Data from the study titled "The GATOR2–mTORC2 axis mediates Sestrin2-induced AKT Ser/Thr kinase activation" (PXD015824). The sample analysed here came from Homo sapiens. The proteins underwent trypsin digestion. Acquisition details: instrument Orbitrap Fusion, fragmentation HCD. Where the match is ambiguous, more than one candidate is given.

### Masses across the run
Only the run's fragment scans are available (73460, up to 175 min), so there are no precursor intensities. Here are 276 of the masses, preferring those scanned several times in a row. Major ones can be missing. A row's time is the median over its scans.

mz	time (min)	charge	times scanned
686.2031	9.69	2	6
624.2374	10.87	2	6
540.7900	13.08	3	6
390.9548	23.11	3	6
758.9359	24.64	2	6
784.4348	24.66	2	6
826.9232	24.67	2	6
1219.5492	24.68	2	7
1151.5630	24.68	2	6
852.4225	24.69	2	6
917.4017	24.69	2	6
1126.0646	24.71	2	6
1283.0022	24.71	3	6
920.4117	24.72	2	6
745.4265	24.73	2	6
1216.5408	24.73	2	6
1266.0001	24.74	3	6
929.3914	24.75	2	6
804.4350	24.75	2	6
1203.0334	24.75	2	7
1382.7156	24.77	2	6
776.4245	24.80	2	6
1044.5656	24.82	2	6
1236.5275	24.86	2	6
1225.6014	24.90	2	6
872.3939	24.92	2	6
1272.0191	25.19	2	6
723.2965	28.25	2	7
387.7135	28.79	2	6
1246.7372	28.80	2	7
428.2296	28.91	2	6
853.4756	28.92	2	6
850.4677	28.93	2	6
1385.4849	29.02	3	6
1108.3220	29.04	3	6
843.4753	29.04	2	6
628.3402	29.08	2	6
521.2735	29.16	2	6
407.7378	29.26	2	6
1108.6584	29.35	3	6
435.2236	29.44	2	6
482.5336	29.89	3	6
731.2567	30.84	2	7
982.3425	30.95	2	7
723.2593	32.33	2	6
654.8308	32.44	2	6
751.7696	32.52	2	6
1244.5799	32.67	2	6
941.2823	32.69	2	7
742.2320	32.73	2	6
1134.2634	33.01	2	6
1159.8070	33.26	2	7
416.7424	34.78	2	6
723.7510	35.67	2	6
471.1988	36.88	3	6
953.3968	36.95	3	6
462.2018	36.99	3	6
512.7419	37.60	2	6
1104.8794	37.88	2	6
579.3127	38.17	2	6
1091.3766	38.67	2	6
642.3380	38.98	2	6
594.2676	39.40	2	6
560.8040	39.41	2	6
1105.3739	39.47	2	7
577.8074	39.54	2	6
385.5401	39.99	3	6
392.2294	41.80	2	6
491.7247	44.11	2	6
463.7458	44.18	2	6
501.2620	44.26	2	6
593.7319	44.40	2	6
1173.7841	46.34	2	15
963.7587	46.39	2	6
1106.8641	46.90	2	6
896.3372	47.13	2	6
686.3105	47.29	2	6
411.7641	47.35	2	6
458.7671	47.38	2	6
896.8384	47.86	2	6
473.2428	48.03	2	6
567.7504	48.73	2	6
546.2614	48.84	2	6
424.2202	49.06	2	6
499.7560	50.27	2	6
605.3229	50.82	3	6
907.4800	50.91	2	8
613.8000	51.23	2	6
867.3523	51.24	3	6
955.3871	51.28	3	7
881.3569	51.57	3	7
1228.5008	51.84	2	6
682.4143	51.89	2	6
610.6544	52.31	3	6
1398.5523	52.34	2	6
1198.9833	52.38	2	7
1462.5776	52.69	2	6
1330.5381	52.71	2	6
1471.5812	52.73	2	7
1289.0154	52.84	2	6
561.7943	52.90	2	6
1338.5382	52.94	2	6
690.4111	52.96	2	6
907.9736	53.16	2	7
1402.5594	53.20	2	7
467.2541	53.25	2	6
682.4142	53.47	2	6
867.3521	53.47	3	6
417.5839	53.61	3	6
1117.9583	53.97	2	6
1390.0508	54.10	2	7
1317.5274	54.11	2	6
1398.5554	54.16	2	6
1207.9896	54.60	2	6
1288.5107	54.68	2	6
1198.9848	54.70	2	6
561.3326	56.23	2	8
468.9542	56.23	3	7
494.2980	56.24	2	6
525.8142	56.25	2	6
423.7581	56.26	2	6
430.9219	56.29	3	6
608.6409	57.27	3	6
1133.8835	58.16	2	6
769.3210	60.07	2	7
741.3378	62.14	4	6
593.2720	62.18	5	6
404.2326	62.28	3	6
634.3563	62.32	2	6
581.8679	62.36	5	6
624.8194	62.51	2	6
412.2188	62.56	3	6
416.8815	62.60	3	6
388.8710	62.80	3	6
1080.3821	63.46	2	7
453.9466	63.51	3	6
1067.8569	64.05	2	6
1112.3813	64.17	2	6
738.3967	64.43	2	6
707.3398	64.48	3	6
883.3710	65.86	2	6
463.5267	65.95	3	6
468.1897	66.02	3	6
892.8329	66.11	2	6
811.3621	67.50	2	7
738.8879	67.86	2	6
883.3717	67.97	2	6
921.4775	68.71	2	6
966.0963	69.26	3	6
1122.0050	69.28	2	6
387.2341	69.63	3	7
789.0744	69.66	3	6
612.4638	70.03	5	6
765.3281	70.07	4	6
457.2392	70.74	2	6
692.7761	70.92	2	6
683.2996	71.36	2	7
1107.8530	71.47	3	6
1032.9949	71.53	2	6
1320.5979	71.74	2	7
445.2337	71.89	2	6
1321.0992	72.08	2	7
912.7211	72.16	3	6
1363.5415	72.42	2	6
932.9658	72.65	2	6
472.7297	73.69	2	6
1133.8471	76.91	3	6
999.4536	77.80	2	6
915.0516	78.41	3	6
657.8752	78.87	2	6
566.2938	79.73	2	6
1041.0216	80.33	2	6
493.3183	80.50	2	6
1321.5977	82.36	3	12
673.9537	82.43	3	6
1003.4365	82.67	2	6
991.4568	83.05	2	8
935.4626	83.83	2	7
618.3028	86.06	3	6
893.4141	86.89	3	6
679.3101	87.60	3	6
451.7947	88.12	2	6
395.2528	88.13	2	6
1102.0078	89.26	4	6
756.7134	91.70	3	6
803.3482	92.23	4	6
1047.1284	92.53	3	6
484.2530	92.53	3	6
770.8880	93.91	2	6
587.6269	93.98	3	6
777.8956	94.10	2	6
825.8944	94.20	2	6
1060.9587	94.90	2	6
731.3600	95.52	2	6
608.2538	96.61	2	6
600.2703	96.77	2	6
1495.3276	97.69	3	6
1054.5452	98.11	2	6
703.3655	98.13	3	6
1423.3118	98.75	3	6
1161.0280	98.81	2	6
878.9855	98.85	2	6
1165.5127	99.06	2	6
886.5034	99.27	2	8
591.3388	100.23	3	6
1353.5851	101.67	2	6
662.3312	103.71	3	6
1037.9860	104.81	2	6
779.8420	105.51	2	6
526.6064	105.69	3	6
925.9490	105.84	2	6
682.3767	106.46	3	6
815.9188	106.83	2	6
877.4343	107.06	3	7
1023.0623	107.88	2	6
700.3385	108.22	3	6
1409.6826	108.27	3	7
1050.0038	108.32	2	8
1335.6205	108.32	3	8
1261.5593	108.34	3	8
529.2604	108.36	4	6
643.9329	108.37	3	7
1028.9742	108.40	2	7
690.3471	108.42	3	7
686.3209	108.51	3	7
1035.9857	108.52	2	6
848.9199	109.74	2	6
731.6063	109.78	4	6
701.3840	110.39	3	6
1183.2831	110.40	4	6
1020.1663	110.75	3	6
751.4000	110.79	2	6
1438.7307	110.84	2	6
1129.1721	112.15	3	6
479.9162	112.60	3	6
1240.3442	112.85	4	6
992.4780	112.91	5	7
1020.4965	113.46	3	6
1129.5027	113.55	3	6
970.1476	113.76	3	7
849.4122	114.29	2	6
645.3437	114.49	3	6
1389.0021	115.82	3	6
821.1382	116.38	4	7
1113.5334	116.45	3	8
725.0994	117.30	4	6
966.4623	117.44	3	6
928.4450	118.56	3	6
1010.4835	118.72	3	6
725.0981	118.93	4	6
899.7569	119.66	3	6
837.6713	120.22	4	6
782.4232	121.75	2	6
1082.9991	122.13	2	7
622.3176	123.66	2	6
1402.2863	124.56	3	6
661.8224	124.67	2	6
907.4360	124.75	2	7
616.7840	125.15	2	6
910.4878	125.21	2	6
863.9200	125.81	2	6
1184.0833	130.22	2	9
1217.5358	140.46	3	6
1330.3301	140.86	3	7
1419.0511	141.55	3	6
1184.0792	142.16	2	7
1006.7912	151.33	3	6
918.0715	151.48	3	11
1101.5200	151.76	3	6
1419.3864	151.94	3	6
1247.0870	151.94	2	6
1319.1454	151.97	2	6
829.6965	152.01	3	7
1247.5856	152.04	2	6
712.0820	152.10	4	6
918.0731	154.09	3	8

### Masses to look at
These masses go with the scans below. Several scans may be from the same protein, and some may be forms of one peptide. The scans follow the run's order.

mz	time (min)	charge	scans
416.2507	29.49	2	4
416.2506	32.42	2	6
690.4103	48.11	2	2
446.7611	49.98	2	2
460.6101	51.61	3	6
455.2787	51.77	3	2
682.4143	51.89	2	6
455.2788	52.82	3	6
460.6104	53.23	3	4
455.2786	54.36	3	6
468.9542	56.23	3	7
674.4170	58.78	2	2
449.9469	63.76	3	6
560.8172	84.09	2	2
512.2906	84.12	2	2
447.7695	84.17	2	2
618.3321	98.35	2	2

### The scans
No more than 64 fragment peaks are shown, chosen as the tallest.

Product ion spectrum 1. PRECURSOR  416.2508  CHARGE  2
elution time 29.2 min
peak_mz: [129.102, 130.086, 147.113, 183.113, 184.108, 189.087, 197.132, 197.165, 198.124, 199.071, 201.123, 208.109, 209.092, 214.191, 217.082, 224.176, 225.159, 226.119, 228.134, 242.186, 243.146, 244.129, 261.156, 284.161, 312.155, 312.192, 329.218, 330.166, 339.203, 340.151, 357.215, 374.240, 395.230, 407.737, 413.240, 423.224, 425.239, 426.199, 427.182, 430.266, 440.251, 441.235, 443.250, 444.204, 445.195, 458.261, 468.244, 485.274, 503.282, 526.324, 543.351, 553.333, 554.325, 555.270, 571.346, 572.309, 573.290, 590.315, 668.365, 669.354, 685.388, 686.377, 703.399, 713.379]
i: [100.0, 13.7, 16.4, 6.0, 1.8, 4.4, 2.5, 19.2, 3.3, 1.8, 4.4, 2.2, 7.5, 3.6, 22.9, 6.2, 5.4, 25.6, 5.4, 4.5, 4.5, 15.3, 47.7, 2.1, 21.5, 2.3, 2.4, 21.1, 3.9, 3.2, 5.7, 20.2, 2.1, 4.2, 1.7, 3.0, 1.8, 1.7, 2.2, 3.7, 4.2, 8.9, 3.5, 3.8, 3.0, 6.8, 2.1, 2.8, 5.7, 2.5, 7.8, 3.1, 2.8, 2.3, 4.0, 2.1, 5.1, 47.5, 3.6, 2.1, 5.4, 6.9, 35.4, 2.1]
Peptide matches:
- KLSEINK, probability 99%
Protein: Sestrin-2 (SESN2, P58004)
Labelled peaks: [(147.11, "y1"), (261.16, "y2"), (374.24, "y3"), (503.28, "y4"), (590.32, "y5"), (703.40, "y6"), (242.19, "b2"), (329.22, "b3"), (458.26, "b4"), (571.35, "b5"), (685.39, "b6"), (129.10, "y1-18"), (130.09, "y1-17"), (243.15, "y2-18"), (244.13, "y2-17"), (357.22, "y3-17"), (485.27, "y4-18"), (572.31, "y5-18"), (573.29, "y5-17"), (686.38, "y6-17"), (224.18, "b2-18"), (225.16, "b2-17"), (312.19, "b3-17"), (440.25, "b4-18"), (441.24, "b4-17"), (553.33, "b5-18"), (668.37, "b6-17"), (214.19, "a2"), (430.27, "a4"), (543.35, "a5"), (407.74, "precursor-17^2"), (183.11, "int. LS-18"), (189.09, "int. SE-28"), (199.07, "int. SE-18"), (201.12, "int. LS"), (217.08, "int. SE"), (228.13, "int. IN"), (312.16, "int. LSE-18"), (330.17, "int. LSE"), (443.25, "int. LSEI")]

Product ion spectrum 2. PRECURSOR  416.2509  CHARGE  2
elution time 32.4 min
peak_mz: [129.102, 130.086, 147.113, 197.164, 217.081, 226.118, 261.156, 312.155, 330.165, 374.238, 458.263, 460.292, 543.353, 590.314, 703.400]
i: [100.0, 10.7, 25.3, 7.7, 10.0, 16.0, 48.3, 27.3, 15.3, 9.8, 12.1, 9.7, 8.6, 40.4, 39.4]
Same precursor as scan 1, but 3 min later. The peaks in common include scan 1's b4, y1, y2, y3, y5 and y6.
Peptide matches:
- KLSEINK, probability 99%
Protein: Sestrin-2 (SESN2, P58004)
Labelled peaks: [(147.11, "y1"), (261.16, "y2"), (374.24, "y3"), (590.31, "y5"), (703.40, "y6"), (458.26, "b4"), (129.10, "y1-18"), (130.09, "y1-17"), (217.08, "int. SE"), (312.16, "int. LSE-18"), (330.17, "int. LSE")]

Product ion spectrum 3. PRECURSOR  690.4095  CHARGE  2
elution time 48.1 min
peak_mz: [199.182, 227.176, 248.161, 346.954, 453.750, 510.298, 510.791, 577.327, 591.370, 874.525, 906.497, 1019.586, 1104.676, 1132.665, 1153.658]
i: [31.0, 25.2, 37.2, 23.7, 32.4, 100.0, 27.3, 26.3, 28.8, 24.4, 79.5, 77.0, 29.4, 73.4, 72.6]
Peptide matches:
- LLAHRPW(diox)LITK, probability 85%
Protein: Sestrin-2 (SESN2, P58004) (or a close relative)
Labelled peaks: [(248.16, "y2"), (1153.66, "y9"), (577.33, "y9^2"), (227.18, "b2"), (591.37, "b5"), (906.50, "b7"), (453.75, "b7^2"), (1019.59, "b8"), (510.30, "b8^2"), (1132.67, "b9"), (199.18, "a2"), (1104.68, "a9")]

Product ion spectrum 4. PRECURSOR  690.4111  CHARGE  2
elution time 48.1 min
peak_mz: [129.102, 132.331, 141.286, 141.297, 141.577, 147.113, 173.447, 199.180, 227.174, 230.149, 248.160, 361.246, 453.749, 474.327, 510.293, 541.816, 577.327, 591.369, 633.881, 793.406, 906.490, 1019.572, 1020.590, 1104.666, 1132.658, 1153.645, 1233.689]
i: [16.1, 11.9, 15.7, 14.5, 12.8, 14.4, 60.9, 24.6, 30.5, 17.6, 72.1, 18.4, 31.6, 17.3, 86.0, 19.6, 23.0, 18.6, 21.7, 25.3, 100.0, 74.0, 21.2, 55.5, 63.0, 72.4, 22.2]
Same precursor as scan 3 and at about the same time. Recurring here: that scan's b7, b7^2, b8, b8^2, b9, y2, y9 and y9^2.
Peptide matches:
- LLAHRPW(diox)LITK, probability 85%
Protein: Sestrin-2 (SESN2, P58004) (or a close relative)
Labelled peaks: [(147.11, "y1"), (248.16, "y2"), (361.25, "y3"), (474.33, "y4"), (1153.65, "y9"), (577.33, "y9^2"), (227.17, "b2"), (591.37, "b5"), (906.49, "b7"), (453.75, "b7^2"), (1019.57, "b8"), (510.29, "b8^2"), (1132.66, "b9"), (129.10, "y1-18"), (230.15, "y2-18"), (199.18, "a2"), (1104.67, "a9")]

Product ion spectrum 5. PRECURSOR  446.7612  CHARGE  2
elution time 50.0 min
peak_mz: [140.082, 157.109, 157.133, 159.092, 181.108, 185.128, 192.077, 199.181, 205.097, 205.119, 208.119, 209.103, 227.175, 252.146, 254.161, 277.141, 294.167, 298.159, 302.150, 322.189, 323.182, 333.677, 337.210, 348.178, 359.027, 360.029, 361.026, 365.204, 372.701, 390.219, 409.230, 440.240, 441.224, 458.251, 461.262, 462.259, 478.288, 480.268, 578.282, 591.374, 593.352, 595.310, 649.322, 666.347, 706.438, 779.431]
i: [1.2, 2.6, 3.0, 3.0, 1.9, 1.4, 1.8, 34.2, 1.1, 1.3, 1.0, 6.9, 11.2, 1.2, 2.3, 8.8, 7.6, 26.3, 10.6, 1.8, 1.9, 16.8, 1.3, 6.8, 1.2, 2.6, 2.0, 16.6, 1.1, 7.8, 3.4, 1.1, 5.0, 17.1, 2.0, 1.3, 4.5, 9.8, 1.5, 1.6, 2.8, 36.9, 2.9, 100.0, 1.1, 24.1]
Against scan 3, the neutral mass is about 487.30 Da lighter. Shared peaks include scan 3's b2 and b5. Moved by the same mass, divided by the ion's charge: scan 3's y9 to 666.35 (y5 here), y9^2 to 333.68 (y5^2 here).
Peptide matches:
- LLAHRPW, probability 99%
Protein: Sestrin-2 (SESN2, P58004) (or a close relative)
Labelled peaks: [(205.10, "y1"), (302.15, "y2"), (458.25, "y3"), (595.31, "y4"), (298.16, "y4^2"), (666.35, "y5"), (333.68, "y5^2"), (779.43, "y6"), (390.22, "y6^2"), (227.18, "b2"), (591.37, "b5"), (440.24, "y3-18"), (441.22, "y3-17"), (578.28, "y4-17"), (649.32, "y5-17"), (199.18, "a2"), (157.13, "int. LA-28"), (181.11, "int. AH-28"), (185.13, "int. LA"), (209.10, "int. AH"), (254.16, "int. RP"), (294.17, "int. HR"), (322.19, "int. LAH"), (365.20, "int. AHR"), (462.26, "int. AHRP"), (478.29, "int. LAHR"), (159.09, "imm. W")]

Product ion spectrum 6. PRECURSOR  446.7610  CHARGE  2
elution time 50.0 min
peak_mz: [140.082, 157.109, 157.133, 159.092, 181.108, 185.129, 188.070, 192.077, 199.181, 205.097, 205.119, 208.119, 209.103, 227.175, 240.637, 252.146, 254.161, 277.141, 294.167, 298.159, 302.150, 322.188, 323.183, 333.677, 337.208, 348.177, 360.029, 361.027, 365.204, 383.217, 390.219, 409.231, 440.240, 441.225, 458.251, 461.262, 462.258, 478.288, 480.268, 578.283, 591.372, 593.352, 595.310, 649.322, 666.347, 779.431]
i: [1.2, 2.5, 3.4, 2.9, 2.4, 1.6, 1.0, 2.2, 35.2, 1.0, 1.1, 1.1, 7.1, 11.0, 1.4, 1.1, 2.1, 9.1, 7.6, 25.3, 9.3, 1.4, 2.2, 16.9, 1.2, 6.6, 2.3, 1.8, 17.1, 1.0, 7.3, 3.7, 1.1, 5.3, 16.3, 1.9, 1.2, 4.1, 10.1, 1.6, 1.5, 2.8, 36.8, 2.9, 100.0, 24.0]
The same precursor as scan 5 and at about the same time. Shared peaks include that scan's y2, y3, y4, y4^2, y5, y5^2, y6 and y6^2.
Peptide matches:
- LLAHRPW, probability 99%
Protein: Sestrin-2 (SESN2, P58004) (or a close relative)
Labelled peaks: [(205.10, "y1"), (302.15, "y2"), (458.25, "y3"), (595.31, "y4"), (298.16, "y4^2"), (666.35, "y5"), (333.68, "y5^2"), (779.43, "y6"), (390.22, "y6^2"), (227.18, "b2"), (591.37, "b5"), (440.24, "y3-18"), (441.23, "y3-17"), (578.28, "y4-17"), (649.32, "y5-17"), (199.18, "a2"), (157.13, "int. LA-28"), (181.11, "int. AH-28"), (185.13, "int. LA"), (209.10, "int. AH"), (254.16, "int. RP"), (294.17, "int. HR"), (322.19, "int. LAH"), (365.20, "int. AHR"), (462.26, "int. AHRP"), (478.29, "int. LAHR"), (159.09, "imm. W")]

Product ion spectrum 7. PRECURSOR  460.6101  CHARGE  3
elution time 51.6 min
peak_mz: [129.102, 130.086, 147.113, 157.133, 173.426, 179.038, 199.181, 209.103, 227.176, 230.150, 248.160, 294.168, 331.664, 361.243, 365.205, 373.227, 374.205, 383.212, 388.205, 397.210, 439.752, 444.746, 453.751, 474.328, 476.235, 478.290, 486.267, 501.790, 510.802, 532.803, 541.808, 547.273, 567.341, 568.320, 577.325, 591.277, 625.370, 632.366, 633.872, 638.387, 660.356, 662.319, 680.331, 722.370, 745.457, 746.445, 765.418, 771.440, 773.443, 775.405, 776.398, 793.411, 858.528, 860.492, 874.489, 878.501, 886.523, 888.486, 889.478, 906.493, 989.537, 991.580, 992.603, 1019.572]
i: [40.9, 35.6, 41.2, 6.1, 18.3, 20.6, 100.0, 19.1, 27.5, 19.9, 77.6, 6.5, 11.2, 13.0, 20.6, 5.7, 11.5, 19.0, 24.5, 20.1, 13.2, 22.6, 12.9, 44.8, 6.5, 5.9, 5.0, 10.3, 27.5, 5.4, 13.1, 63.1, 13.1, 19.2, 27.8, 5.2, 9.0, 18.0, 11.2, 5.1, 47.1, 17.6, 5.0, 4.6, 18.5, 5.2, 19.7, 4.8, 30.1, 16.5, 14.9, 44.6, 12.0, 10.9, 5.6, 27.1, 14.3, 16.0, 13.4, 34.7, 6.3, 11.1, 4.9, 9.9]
The same neutral mass as scan 4, at another charge, but 3 min later. The peaks in common include that scan's b7, b7^2, b8, y1, y2, y3, y4 and y9^2.
Peptide matches:
- LLAHRPW(diox)LITK, probability 85%
Protein: Sestrin-2 (SESN2, P58004) (or a close relative)
Labelled peaks: [(147.11, "y1"), (248.16, "y2"), (361.24, "y3"), (474.33, "y4"), (541.81, "y8^2"), (577.33, "y9^2"), (633.87, "y10^2"), (227.18, "b2"), (906.49, "b7"), (453.75, "b7^2"), (1019.57, "b8"), (129.10, "y1-18"), (130.09, "y1-17"), (230.15, "y2-18"), (771.44, "y6-18"), (532.80, "y8-18^2"), (568.32, "y9-18^2"), (888.49, "b7-18"), (444.75, "b7-18^2"), (199.18, "a2"), (878.50, "a7"), (991.58, "a8"), (209.10, "int. AH"), (294.17, "int. HR"), (365.21, "int. AHR"), (478.29, "int. LAHR")]

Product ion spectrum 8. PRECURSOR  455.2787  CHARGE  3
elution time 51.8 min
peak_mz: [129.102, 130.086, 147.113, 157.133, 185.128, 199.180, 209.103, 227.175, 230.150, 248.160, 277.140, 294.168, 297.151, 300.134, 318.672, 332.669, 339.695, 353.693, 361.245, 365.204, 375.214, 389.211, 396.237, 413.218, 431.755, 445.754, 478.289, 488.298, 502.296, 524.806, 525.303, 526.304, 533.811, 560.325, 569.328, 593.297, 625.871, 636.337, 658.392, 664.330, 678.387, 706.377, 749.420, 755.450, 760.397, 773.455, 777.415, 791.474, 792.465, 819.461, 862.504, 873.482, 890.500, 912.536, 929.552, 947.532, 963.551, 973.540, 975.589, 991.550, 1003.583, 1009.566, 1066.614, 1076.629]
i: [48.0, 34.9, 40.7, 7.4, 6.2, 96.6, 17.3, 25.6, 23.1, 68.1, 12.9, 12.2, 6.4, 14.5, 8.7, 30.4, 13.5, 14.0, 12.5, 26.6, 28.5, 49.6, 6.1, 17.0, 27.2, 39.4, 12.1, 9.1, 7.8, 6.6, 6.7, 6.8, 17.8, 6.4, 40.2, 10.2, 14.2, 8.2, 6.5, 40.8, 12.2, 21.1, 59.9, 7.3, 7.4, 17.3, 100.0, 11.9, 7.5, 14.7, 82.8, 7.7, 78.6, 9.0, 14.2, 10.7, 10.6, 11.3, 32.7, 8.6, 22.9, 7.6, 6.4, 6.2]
Compared with scan 3, the neutral mass is about 15.99 Da lighter. The peaks in common include that scan's b2 and y2. Moved by the same mass, divided by the ion's charge: that scan's b7 to 890.50, b7^2 to 445.75, b8 to 1003.58, b8^2 to 502.30, y9^2 to 569.33.
Peptide matches:
- LLAHRPW(ox)LITK, probability 65%
- LLAHRP(ox)WLITK, probability 10%
Localization is not certain.
Protein: Sestrin-2 (SESN2, P58004) (or a close relative), if the peptide is right
Labelled peaks, taking the likeliest candidate: [(147.11, "y1"), (248.16, "y2"), (361.25, "y3"), (773.46, "y6"), (929.55, "y7"), (1066.61, "y8"), (533.81, "y8^2"), (569.33, "y9^2"), (625.87, "y10^2"), (227.18, "b2"), (890.50, "b7"), (445.75, "b7^2"), (1003.58, "b8"), (502.30, "b8^2"), (129.10, "y1-18"), (130.09, "y1-17"), (230.15, "y2-18"), (658.39, "y5-18"), (755.45, "y6-18"), (912.54, "y7-17"), (524.81, "y8-18^2"), (525.30, "y8-17^2"), (560.33, "y9-18^2"), (199.18, "a2"), (862.50, "a7"), (975.59, "a8"), (157.13, "int. LA-28"), (185.13, "int. LA"), (209.10, "int. AH"), (294.17, "int. HR"), (300.13, "int. PW(ox)"), (365.20, "int. AHR"), (413.22, "int. PW(ox)L"), (478.29, "int. LAHR"), (526.30, "int. PW(ox)LI"), (593.30, "int. HRPW(ox)")]

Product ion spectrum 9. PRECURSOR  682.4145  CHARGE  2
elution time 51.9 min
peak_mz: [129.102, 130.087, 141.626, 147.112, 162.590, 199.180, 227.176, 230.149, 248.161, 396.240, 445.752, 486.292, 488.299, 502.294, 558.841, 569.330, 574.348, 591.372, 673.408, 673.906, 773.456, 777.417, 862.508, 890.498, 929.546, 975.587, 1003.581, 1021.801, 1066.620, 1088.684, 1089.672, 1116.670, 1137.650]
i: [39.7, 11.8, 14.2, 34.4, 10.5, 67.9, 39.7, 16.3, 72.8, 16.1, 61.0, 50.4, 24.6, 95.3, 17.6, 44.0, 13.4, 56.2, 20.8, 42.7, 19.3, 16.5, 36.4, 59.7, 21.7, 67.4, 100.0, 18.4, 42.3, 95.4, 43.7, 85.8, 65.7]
Relative to scan 3, the neutral mass is about 15.99 Da lighter. Shared peaks include scan 3's b2, b5 and y2. Moved by the same mass, divided by the ion's charge: that scan's b7 to 890.50, b7^2 to 445.75, b8 to 1003.58, b8^2 to 502.29, b9 to 1116.67.
Peptide matches:
- LLAHRPW(ox)LITK, probability 55%
- LLAHRP(ox)WLITK, probability 20%
Localization is not certain.
Protein: Sestrin-2 (SESN2, P58004) (or a close relative), if the peptide is right
Labelled peaks, taking the likeliest candidate: [(147.11, "y1"), (248.16, "y2"), (773.46, "y6"), (929.55, "y7"), (1066.62, "y8"), (1137.65, "y9"), (569.33, "y9^2"), (227.18, "b2"), (591.37, "b5"), (890.50, "b7"), (445.75, "b7^2"), (1003.58, "b8"), (502.29, "b8^2"), (1116.67, "b9"), (558.84, "b9^2"), (129.10, "y1-18"), (130.09, "y1-17"), (230.15, "y2-18"), (574.35, "b5-17"), (199.18, "a2"), (862.51, "a7"), (975.59, "a8"), (673.41, "precursor-18^2"), (673.91, "precursor-17^2")]

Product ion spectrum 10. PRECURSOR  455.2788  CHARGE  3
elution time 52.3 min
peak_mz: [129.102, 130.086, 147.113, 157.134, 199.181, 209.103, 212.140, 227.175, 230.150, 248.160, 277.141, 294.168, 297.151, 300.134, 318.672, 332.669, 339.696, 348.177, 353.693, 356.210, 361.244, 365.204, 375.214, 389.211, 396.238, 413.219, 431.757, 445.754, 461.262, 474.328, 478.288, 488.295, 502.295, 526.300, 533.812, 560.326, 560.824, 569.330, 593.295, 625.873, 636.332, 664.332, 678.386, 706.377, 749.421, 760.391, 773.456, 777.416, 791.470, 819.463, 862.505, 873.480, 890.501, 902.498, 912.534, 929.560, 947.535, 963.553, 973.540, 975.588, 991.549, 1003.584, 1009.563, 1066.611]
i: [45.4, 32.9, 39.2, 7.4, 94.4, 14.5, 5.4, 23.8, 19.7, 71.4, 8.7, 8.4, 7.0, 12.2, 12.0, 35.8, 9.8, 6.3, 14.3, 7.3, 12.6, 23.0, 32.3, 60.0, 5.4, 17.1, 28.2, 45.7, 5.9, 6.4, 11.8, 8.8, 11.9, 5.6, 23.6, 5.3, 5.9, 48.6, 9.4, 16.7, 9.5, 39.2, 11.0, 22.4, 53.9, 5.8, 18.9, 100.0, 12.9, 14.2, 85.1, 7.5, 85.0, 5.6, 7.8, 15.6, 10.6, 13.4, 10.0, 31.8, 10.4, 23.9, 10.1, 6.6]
Relative to scan 3, this peptide measures about 15.99 Da lighter. The peaks in common include that scan's b2 and y2. Shifted by that mass, divided by the ion's charge: scan 3's b7 to 890.50, b7^2 to 445.75, b8 to 1003.58, b8^2 to 502.30, y9^2 to 569.33.
Peptide matches:
- LLAHRPW(ox)LITK, probability 55%
- LLAHRP(ox)WLITK, probability 20%
Localization is not certain.
Protein: Sestrin-2 (SESN2, P58004) (or a close relative), if the peptide is right
Labelled peaks, taking the likeliest candidate: [(147.11, "y1"), (248.16, "y2"), (361.24, "y3"), (474.33, "y4"), (773.46, "y6"), (929.56, "y7"), (1066.61, "y8"), (533.81, "y8^2"), (356.21, "y8^3"), (569.33, "y9^2"), (625.87, "y10^2"), (227.18, "b2"), (890.50, "b7"), (445.75, "b7^2"), (1003.58, "b8"), (502.30, "b8^2"), (129.10, "y1-18"), (130.09, "y1-17"), (230.15, "y2-18"), (912.53, "y7-17"), (560.33, "y9-18^2"), (873.48, "b7-17"), (199.18, "a2"), (862.51, "a7"), (975.59, "a8"), (209.10, "int. AH"), (294.17, "int. HR"), (300.13, "int. PW(ox)"), (365.20, "int. AHR"), (413.22, "int. PW(ox)L"), (478.29, "int. LAHR"), (526.30, "int. PW(ox)LI"), (593.30, "int. HRPW(ox)"), (560.82, "y9-18^2+i")]

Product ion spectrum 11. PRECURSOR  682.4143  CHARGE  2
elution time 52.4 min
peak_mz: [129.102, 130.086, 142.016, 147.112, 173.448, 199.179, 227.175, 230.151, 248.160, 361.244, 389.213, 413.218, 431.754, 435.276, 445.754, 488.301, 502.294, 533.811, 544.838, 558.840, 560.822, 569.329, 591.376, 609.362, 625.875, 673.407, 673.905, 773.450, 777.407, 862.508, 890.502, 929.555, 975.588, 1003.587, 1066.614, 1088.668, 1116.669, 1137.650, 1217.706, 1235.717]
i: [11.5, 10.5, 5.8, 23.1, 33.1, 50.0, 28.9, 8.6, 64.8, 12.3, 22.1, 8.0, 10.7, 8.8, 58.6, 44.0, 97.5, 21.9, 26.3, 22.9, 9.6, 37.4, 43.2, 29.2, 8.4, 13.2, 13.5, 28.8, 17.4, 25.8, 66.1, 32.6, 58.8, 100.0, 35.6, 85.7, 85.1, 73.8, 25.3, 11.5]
Compared with scan 3, the neutral mass is about 15.99 Da lighter. Shared peaks include that scan's b2, b5 and y2. Shifted by that mass, divided by the ion's charge: that scan's b7 to 890.50, b7^2 to 445.75, b8 to 1003.59, b8^2 to 502.29, b9 to 1116.67.
Peptide matches:
- LLAHRPW(ox)LITK, probability 55%
- LLAHRP(ox)WLITK, probability 20%
Localization is not certain.
Protein: Sestrin-2 (SESN2, P58004) (or a close relative), if the peptide is right
Labelled peaks, taking the likeliest candidate: [(147.11, "y1"), (248.16, "y2"), (361.24, "y3"), (773.45, "y6"), (929.56, "y7"), (1066.61, "y8"), (533.81, "y8^2"), (1137.65, "y9"), (569.33, "y9^2"), (625.88, "y10^2"), (227.18, "b2"), (435.28, "b4"), (591.38, "b5"), (890.50, "b7"), (445.75, "b7^2"), (1003.59, "b8"), (502.29, "b8^2"), (1116.67, "b9"), (558.84, "b9^2"), (1217.71, "b10"), (609.36, "b10^2"), (129.10, "y1-18"), (130.09, "y1-17"), (230.15, "y2-18"), (560.82, "y9-17^2"), (199.18, "a2"), (862.51, "a7"), (975.59, "a8"), (1088.67, "a9"), (673.41, "precursor-18^2"), (673.91, "precursor-17^2"), (413.22, "int. PW(ox)L")]

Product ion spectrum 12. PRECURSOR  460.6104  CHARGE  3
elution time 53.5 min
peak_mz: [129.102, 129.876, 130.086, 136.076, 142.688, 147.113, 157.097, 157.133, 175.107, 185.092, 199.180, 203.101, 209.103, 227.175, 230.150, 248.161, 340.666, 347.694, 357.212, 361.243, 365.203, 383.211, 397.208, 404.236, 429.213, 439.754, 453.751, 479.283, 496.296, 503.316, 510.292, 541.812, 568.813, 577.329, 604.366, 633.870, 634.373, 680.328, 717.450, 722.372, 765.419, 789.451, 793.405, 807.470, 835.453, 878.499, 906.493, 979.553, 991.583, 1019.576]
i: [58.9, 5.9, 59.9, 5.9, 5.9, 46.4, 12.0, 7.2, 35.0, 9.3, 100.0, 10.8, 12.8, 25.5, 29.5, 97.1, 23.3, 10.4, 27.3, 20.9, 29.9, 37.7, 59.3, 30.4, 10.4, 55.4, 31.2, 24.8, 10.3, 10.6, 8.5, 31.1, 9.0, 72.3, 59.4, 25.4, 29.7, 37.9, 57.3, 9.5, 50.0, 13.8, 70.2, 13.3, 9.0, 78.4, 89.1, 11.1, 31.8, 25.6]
Same precursor as scan 7, but 2 min later. The peaks in common include scan 7's b7^2, b8, y1, y2, y3, y8^2, y9^2 and y10^2.
Peptide matches:
- LLAHRPW(diox)LITK, probability 85%
Protein: Sestrin-2 (SESN2, P58004) (or a close relative)
Labelled peaks: [(147.11, "y1"), (248.16, "y2"), (361.24, "y3"), (789.45, "y6"), (541.81, "y8^2"), (577.33, "y9^2"), (633.87, "y10^2"), (227.18, "b2"), (906.49, "b7"), (453.75, "b7^2"), (1019.58, "b8"), (510.29, "b8^2"), (129.10, "y1-18"), (130.09, "y1-17"), (230.15, "y2-18"), (568.81, "y9-17^2"), (199.18, "a2"), (878.50, "a7"), (991.58, "a8"), (209.10, "int. AH"), (365.20, "int. AHR"), (429.21, "int. PW(diox)L"), (634.37, "y10^2+i")]

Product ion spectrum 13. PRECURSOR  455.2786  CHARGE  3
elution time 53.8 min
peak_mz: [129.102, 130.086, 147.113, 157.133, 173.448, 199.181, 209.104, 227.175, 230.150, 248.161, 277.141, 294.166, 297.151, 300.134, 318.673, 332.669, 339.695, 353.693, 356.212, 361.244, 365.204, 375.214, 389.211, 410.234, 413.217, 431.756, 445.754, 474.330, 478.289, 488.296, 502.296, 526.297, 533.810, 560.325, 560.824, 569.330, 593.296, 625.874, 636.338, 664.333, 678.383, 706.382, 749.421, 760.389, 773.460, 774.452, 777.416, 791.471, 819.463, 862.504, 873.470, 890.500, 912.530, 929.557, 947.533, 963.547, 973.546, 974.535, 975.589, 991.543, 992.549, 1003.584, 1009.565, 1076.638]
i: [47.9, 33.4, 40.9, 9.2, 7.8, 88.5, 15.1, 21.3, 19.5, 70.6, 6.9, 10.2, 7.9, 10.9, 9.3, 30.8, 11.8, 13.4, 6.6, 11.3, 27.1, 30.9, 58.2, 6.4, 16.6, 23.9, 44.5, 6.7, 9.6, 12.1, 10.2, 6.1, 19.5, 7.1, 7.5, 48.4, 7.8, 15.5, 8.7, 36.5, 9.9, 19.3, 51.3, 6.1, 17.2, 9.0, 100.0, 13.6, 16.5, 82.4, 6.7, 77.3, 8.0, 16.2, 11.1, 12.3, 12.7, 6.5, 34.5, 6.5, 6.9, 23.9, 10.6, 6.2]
Relative to scan 3, the neutral mass is about 15.99 Da lighter. Shared peaks include scan 3's b2 and y2. Shifted by that mass, divided by the ion's charge: that scan's b7 to 890.50, b7^2 to 445.75, b8 to 1003.58, b8^2 to 502.30, y9^2 to 569.33.
Peptide matches:
- LLAHRPW(ox)LITK, probability 55%
- LLAHRP(ox)WLITK, probability 20%
Localization is not certain.
Protein: Sestrin-2 (SESN2, P58004) (or a close relative), if the peptide is right
Labelled peaks, taking the likeliest candidate: [(147.11, "y1"), (248.16, "y2"), (361.24, "y3"), (474.33, "y4"), (773.46, "y6"), (929.56, "y7"), (533.81, "y8^2"), (356.21, "y8^3"), (569.33, "y9^2"), (625.87, "y10^2"), (227.18, "b2"), (890.50, "b7"), (445.75, "b7^2"), (1003.58, "b8"), (502.30, "b8^2"), (129.10, "y1-18"), (130.09, "y1-17"), (230.15, "y2-18"), (912.53, "y7-17"), (560.33, "y9-18^2"), (873.47, "b7-17"), (199.18, "a2"), (862.50, "a7"), (975.59, "a8"), (209.10, "int. AH"), (294.17, "int. HR"), (300.13, "int. PW(ox)"), (365.20, "int. AHR"), (413.22, "int. PW(ox)L"), (478.29, "int. LAHR"), (593.30, "int. HRPW(ox)"), (560.82, "y9-18^2+i")]

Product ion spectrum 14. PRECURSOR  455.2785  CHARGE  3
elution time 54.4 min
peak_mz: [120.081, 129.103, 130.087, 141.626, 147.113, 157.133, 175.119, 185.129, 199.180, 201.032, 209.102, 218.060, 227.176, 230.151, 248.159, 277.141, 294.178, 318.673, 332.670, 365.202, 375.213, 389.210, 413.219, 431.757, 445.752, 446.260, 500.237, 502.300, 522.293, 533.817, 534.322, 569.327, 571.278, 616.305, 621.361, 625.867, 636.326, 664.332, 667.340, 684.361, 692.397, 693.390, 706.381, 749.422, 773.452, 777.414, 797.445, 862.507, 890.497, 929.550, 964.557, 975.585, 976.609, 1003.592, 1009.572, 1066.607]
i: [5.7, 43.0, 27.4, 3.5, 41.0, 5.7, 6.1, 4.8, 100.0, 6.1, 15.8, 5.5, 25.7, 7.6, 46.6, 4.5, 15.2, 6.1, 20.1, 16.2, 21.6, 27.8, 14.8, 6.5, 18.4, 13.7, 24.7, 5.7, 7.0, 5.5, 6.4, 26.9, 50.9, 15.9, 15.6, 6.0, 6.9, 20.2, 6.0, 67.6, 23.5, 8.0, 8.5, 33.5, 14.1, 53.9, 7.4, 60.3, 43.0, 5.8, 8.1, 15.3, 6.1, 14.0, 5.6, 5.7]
Compared with scan 3, this peptide measures about 15.99 Da lighter. Shared peaks include scan 3's b2 and y2. Moved by the same mass, divided by the ion's charge: that scan's b7 to 890.50, b7^2 to 445.75, b8 to 1003.59, b8^2 to 502.30, y9^2 to 569.33.
Peptide matches:
- LLAHRPW(ox)LITK, probability 55%
- LLAHRP(ox)WLITK, probability 20%
Localization is not certain.
Protein: Sestrin-2 (SESN2, P58004) (or a close relative), if the peptide is right
Labelled peaks, taking the likeliest candidate: [(147.11, "y1"), (248.16, "y2"), (773.45, "y6"), (929.55, "y7"), (1066.61, "y8"), (533.82, "y8^2"), (569.33, "y9^2"), (625.87, "y10^2"), (227.18, "b2"), (890.50, "b7"), (445.75, "b7^2"), (1003.59, "b8"), (502.30, "b8^2"), (129.10, "y1-18"), (130.09, "y1-17"), (230.15, "y2-18"), (199.18, "a2"), (862.51, "a7"), (975.59, "a8"), (365.20, "int. AHR"), (413.22, "int. PW(ox)L"), (534.32, "y8^2+i")]

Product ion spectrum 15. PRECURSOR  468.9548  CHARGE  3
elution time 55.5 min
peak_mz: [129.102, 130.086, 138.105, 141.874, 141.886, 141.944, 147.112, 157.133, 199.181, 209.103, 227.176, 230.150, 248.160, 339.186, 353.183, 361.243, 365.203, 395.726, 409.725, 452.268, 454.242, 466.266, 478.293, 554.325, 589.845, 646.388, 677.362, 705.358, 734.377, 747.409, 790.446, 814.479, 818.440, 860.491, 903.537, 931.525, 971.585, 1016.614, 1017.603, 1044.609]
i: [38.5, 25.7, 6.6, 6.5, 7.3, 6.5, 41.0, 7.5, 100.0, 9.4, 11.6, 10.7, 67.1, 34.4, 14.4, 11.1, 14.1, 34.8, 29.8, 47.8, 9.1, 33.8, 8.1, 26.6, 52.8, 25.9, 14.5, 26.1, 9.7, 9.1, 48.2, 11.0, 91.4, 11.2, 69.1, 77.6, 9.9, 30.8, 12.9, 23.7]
Against scan 12, this peptide measures about 25.03 Da heavier. Shared peaks include that scan's b2, y1, y2 and y3. Shifted by that mass, divided by the ion's charge: that scan's b7 to 931.53, b7^2 to 466.27, b8 to 1044.61, y8^2 to 554.33, y9^2 to 589.85.
Peptide matches:
- LLAH(cam)RPWLITK, probability 50%
Protein: Sestrin-2 (SESN2, P58004) (or a close relative), if the peptide is right
Labelled peaks: [(147.11, "y1"), (248.16, "y2"), (361.24, "y3"), (554.33, "y8^2"), (589.85, "y9^2"), (646.39, "y10^2"), (227.18, "b2"), (931.53, "b7"), (466.27, "b7^2"), (1044.61, "b8"), (129.10, "y1-18"), (130.09, "y1-17"), (230.15, "y2-18"), (199.18, "a2"), (1016.61, "a8")]

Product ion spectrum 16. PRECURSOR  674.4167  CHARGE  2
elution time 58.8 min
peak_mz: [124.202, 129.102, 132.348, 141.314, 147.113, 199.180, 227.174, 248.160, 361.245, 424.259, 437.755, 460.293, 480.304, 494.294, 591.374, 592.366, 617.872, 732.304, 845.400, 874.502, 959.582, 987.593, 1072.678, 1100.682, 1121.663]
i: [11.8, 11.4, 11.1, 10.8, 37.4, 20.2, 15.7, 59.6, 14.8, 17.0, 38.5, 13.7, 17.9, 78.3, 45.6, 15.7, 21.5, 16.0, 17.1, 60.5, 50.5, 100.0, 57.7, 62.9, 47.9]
Compared with scan 3, this peptide measures about 31.99 Da lighter. The peaks in common include that scan's b2, b5 and y2. Moved by the same mass, divided by the ion's charge: scan 3's b7 to 874.50, b7^2 to 437.76, b8 to 987.59, b8^2 to 494.29, b9 to 1100.68.
Peptide matches:
- LLAHRPWLITK, probability 99%
Protein: Sestrin-2 (SESN2, P58004) (or a close relative)
Labelled peaks: [(147.11, "y1"), (248.16, "y2"), (361.25, "y3"), (1121.66, "y9"), (617.87, "y10^2"), (227.17, "b2"), (591.37, "b5"), (874.50, "b7"), (437.76, "b7^2"), (987.59, "b8"), (494.29, "b8^2"), (1100.68, "b9"), (129.10, "y1-18"), (592.37, "b10-18^2"), (199.18, "a2"), (1072.68, "a9")]

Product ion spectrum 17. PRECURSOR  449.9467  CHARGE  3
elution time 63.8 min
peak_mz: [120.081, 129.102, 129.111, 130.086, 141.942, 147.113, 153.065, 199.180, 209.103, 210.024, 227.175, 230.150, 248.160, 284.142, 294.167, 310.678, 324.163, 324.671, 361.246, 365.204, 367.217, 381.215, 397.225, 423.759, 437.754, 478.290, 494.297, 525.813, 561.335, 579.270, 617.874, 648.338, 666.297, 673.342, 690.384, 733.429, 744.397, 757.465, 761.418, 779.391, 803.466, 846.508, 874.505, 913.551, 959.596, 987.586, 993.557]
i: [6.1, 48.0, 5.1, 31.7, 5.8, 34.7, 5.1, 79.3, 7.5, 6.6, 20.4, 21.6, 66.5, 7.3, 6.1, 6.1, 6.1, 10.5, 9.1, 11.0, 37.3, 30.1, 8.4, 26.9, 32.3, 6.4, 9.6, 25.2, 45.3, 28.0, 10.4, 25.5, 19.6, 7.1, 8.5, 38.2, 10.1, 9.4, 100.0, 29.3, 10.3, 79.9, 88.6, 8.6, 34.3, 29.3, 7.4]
Same neutral mass as scan 16, at another charge, but 5 min later. Recurring here: that scan's b7, b7^2, b8, b8^2, y1, y2, y3 and y10^2.
Peptide matches:
- LLAHRPWLITK, probability 99%
Protein: Sestrin-2 (SESN2, P58004) (or a close relative)
Labelled peaks: [(147.11, "y1"), (248.16, "y2"), (361.25, "y3"), (757.47, "y6"), (913.55, "y7"), (525.81, "y8^2"), (561.34, "y9^2"), (617.87, "y10^2"), (227.18, "b2"), (874.51, "b7"), (437.75, "b7^2"), (987.59, "b8"), (494.30, "b8^2"), (129.10, "y1-18"), (130.09, "y1-17"), (230.15, "y2-18"), (199.18, "a2"), (846.51, "a7"), (959.60, "a8"), (209.10, "int. AH"), (294.17, "int. HR"), (365.20, "int. AHR"), (397.23, "int. PWL"), (478.29, "int. LAHR")]

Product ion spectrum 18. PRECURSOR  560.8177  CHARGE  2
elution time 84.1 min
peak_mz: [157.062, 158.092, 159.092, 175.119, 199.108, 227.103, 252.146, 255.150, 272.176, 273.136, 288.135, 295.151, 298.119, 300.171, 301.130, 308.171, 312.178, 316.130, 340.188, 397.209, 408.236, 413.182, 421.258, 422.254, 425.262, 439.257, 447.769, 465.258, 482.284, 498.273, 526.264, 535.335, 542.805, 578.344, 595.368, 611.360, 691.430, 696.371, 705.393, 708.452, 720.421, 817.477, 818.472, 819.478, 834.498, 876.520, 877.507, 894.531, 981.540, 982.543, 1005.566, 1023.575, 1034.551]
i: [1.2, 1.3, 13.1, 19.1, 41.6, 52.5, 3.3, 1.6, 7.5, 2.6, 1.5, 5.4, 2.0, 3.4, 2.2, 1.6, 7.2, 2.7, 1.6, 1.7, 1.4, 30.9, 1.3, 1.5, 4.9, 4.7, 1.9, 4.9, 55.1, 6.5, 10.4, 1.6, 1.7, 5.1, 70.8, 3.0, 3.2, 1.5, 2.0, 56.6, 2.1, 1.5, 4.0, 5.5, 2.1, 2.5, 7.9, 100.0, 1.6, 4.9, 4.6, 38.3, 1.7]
Peptide matches:
- PEWLLGLHR, probability 99%
Protein: Sestrin-2 (SESN2, P58004)
Labelled peaks: [(175.12, "y1"), (312.18, "y2"), (425.26, "y3"), (482.28, "y4"), (595.37, "y5"), (708.45, "y6"), (894.53, "y7"), (447.77, "y7^2"), (1023.58, "y8"), (227.10, "b2"), (413.18, "b3"), (526.26, "b4"), (696.37, "b6"), (158.09, "y1-17"), (295.15, "y2-17"), (408.24, "y3-17"), (465.26, "y4-17"), (578.34, "y5-17"), (691.43, "y6-17"), (877.51, "y7-17"), (439.26, "y7-17^2"), (1005.57, "y8-18"), (199.11, "a2"), (498.27, "a4"), (272.18, "int. WL-28"), (288.14, "int. EW-28"), (298.12, "int. EW-18"), (300.17, "int. WL"), (308.17, "int. GLH"), (316.13, "int. EW"), (421.26, "int. LGLH"), (159.09, "imm. W")]

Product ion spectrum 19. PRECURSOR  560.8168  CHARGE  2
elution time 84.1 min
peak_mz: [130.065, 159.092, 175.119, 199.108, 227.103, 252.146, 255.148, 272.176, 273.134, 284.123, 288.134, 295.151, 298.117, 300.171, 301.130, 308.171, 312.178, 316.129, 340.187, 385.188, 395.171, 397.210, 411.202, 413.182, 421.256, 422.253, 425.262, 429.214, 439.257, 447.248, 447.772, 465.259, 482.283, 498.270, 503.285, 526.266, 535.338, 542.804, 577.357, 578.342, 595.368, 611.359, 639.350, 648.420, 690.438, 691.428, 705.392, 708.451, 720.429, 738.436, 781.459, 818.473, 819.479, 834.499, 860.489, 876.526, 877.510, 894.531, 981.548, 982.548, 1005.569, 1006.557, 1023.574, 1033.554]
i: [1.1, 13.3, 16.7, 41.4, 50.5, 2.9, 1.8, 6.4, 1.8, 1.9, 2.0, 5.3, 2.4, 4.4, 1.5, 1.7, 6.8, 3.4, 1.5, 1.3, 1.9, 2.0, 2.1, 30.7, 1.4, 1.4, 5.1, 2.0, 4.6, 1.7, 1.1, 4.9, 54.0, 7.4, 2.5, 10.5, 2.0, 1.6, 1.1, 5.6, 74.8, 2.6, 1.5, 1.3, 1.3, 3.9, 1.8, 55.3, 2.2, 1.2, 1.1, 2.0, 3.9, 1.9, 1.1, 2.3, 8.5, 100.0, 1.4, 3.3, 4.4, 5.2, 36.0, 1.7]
The same precursor as scan 18 and at about the same time. Shared peaks include that scan's y2, y3, y4, y5, y6, y7, y7^2 and y8.
Peptide matches:
- PEWLLGLHR, probability 99%
Protein: Sestrin-2 (SESN2, P58004)
Labelled peaks: [(175.12, "y1"), (312.18, "y2"), (425.26, "y3"), (482.28, "y4"), (595.37, "y5"), (708.45, "y6"), (894.53, "y7"), (447.77, "y7^2"), (1023.57, "y8"), (227.10, "b2"), (413.18, "b3"), (526.27, "b4"), (639.35, "b5"), (295.15, "y2-17"), (465.26, "y4-17"), (578.34, "y5-17"), (691.43, "y6-17"), (877.51, "y7-17"), (439.26, "y7-17^2"), (1005.57, "y8-18"), (503.29, "y8-18^2"), (395.17, "b3-18"), (199.11, "a2"), (385.19, "a3"), (498.27, "a4"), (611.36, "a5"), (272.18, "int. WL-28"), (288.13, "int. EW-28"), (298.12, "int. EW-18"), (300.17, "int. WL"), (308.17, "int. GLH"), (316.13, "int. EW"), (411.20, "int. EWL-18"), (421.26, "int. LGLH"), (429.21, "int. EWL"), (159.09, "imm. W")]

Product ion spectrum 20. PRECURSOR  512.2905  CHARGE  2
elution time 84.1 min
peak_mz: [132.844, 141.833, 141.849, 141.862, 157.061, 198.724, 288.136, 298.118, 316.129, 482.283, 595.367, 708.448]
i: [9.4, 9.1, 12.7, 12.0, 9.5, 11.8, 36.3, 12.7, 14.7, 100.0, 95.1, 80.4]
Compared with scan 19, the neutral mass is about 97.05 Da lighter. Shared peaks include scan 19's y4, y5 and y6. Shifted by that mass: that scan's b3 to 316.13 (b2 here).
Peptide matches:
- EWLLGLHR, probability 85%
Protein: Sestrin-2 (SESN2, P58004)
Labelled peaks: [(482.28, "y4"), (595.37, "y5"), (708.45, "y6"), (316.13, "b2"), (298.12, "b2-18"), (288.14, "a2")]

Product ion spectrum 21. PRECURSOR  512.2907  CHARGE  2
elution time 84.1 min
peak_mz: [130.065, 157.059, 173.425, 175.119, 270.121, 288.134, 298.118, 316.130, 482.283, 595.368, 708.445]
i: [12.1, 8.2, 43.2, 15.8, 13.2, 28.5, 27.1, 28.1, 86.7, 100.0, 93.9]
The same precursor as scan 20 and at about the same time. The peaks in common include scan 20's b2, y4, y5 and y6.
Peptide matches:
- EWLLGLHR, probability 99%
Protein: Sestrin-2 (SESN2, P58004)
Labelled peaks: [(175.12, "y1"), (482.28, "y4"), (595.37, "y5"), (708.45, "y6"), (316.13, "b2"), (298.12, "b2-18"), (288.13, "a2")]

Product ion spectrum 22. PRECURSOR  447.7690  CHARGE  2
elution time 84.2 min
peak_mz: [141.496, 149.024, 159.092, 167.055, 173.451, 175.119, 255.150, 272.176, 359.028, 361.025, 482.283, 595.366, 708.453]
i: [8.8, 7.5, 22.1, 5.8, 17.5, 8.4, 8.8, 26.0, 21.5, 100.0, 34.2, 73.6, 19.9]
Relative to scan 20, the neutral mass is about 129.04 Da lighter. The peaks in common include that scan's y4, y5 and y6.
Peptide matches:
- WLLGLHR, probability 99%
Protein: Sestrin-2 (SESN2, P58004)
Labelled peaks: [(175.12, "y1"), (482.28, "y4"), (595.37, "y5"), (708.45, "y6"), (272.18, "a2"), (159.09, "imm. W")]

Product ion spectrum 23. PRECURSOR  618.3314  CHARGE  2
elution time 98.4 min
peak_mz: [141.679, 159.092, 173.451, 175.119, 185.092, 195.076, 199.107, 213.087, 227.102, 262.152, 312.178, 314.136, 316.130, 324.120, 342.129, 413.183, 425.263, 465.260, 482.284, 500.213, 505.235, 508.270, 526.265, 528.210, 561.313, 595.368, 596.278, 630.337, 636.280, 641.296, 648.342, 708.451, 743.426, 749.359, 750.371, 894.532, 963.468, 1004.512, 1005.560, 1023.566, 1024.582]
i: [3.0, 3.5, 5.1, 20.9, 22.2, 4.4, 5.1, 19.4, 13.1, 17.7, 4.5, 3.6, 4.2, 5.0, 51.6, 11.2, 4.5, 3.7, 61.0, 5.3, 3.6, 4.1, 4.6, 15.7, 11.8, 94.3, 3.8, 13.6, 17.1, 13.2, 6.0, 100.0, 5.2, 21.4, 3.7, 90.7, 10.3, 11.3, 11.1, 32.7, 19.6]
Compared with scan 18, the neutral mass is about 115.03 Da heavier. The peaks in common include that scan's y1, y2, y3, y4, y5, y6, y7 and y8. Shifted by that mass: scan 18's b2 to 342.13 (b3 here), b3 to 528.21 (b4 here), b4 to 641.30 (b5 here).
Peptide matches:
- DPEWLLGLHR, probability 99%
Protein: Sestrin-2 (SESN2, P58004)
Labelled peaks: [(175.12, "y1"), (312.18, "y2"), (425.26, "y3"), (482.28, "y4"), (595.37, "y5"), (708.45, "y6"), (894.53, "y7"), (1023.57, "y8"), (213.09, "b2"), (342.13, "b3"), (528.21, "b4"), (641.30, "b5"), (465.26, "y4-17"), (1005.56, "y8-18"), (195.08, "b2-18"), (324.12, "b3-18"), (185.09, "a2"), (314.14, "a3"), (500.21, "a4"), (199.11, "int. PE-28"), (227.10, "int. PE"), (316.13, "int. EW"), (413.18, "int. PEW"), (526.27, "int. PEWL"), (159.09, "imm. W")]

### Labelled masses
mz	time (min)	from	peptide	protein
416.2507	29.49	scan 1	KLSEINK	SESN2
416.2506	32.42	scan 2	KLSEINK	SESN2
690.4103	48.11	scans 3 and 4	LLAHRPW(diox)LITK	SESN2 (or a close relative)
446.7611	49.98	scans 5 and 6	LLAHRPW	SESN2 (or a close relative)
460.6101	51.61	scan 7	LLAHRPW(diox)LITK	SESN2 (or a close relative)
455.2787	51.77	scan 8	LLAHRPW(ox)LITK (uncertain)	SESN2 (or a close relative), if the peptide is right
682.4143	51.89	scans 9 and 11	LLAHRPW(ox)LITK (uncertain)	SESN2 (or a close relative), if the peptide is right
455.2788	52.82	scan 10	LLAHRPW(ox)LITK (uncertain)	SESN2 (or a close relative), if the peptide is right
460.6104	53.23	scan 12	LLAHRPW(diox)LITK	SESN2 (or a close relative)
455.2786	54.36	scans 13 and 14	LLAHRPW(ox)LITK (uncertain)	SESN2 (or a close relative), if the peptide is right
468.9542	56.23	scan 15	LLAH(cam)RPWLITK (uncertain)	SESN2 (or a close relative), if the peptide is right
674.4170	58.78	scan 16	LLAHRPWLITK	SESN2 (or a close relative)
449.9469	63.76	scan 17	LLAHRPWLITK	SESN2 (or a close relative)
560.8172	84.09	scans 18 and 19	PEWLLGLHR	SESN2
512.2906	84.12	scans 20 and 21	EWLLGLHR	SESN2
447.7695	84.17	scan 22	WLLGLHR	SESN2
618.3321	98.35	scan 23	DPEWLLGLHR	SESN2

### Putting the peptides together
- Scans 1, 2, 3, 4, 5, 6, 7, 12, 16, 17, 18, 19, 20, 21, 22 and 23: 7 peptides of Sestrin-2 (SESN2, P58004). These scans cover residues 142-151 and 158-175 of its 480 residues. 2 of the peptides could also come from a close relative. Scans 8, 9, 10, 11, 13, 14 and 15 may belong here too.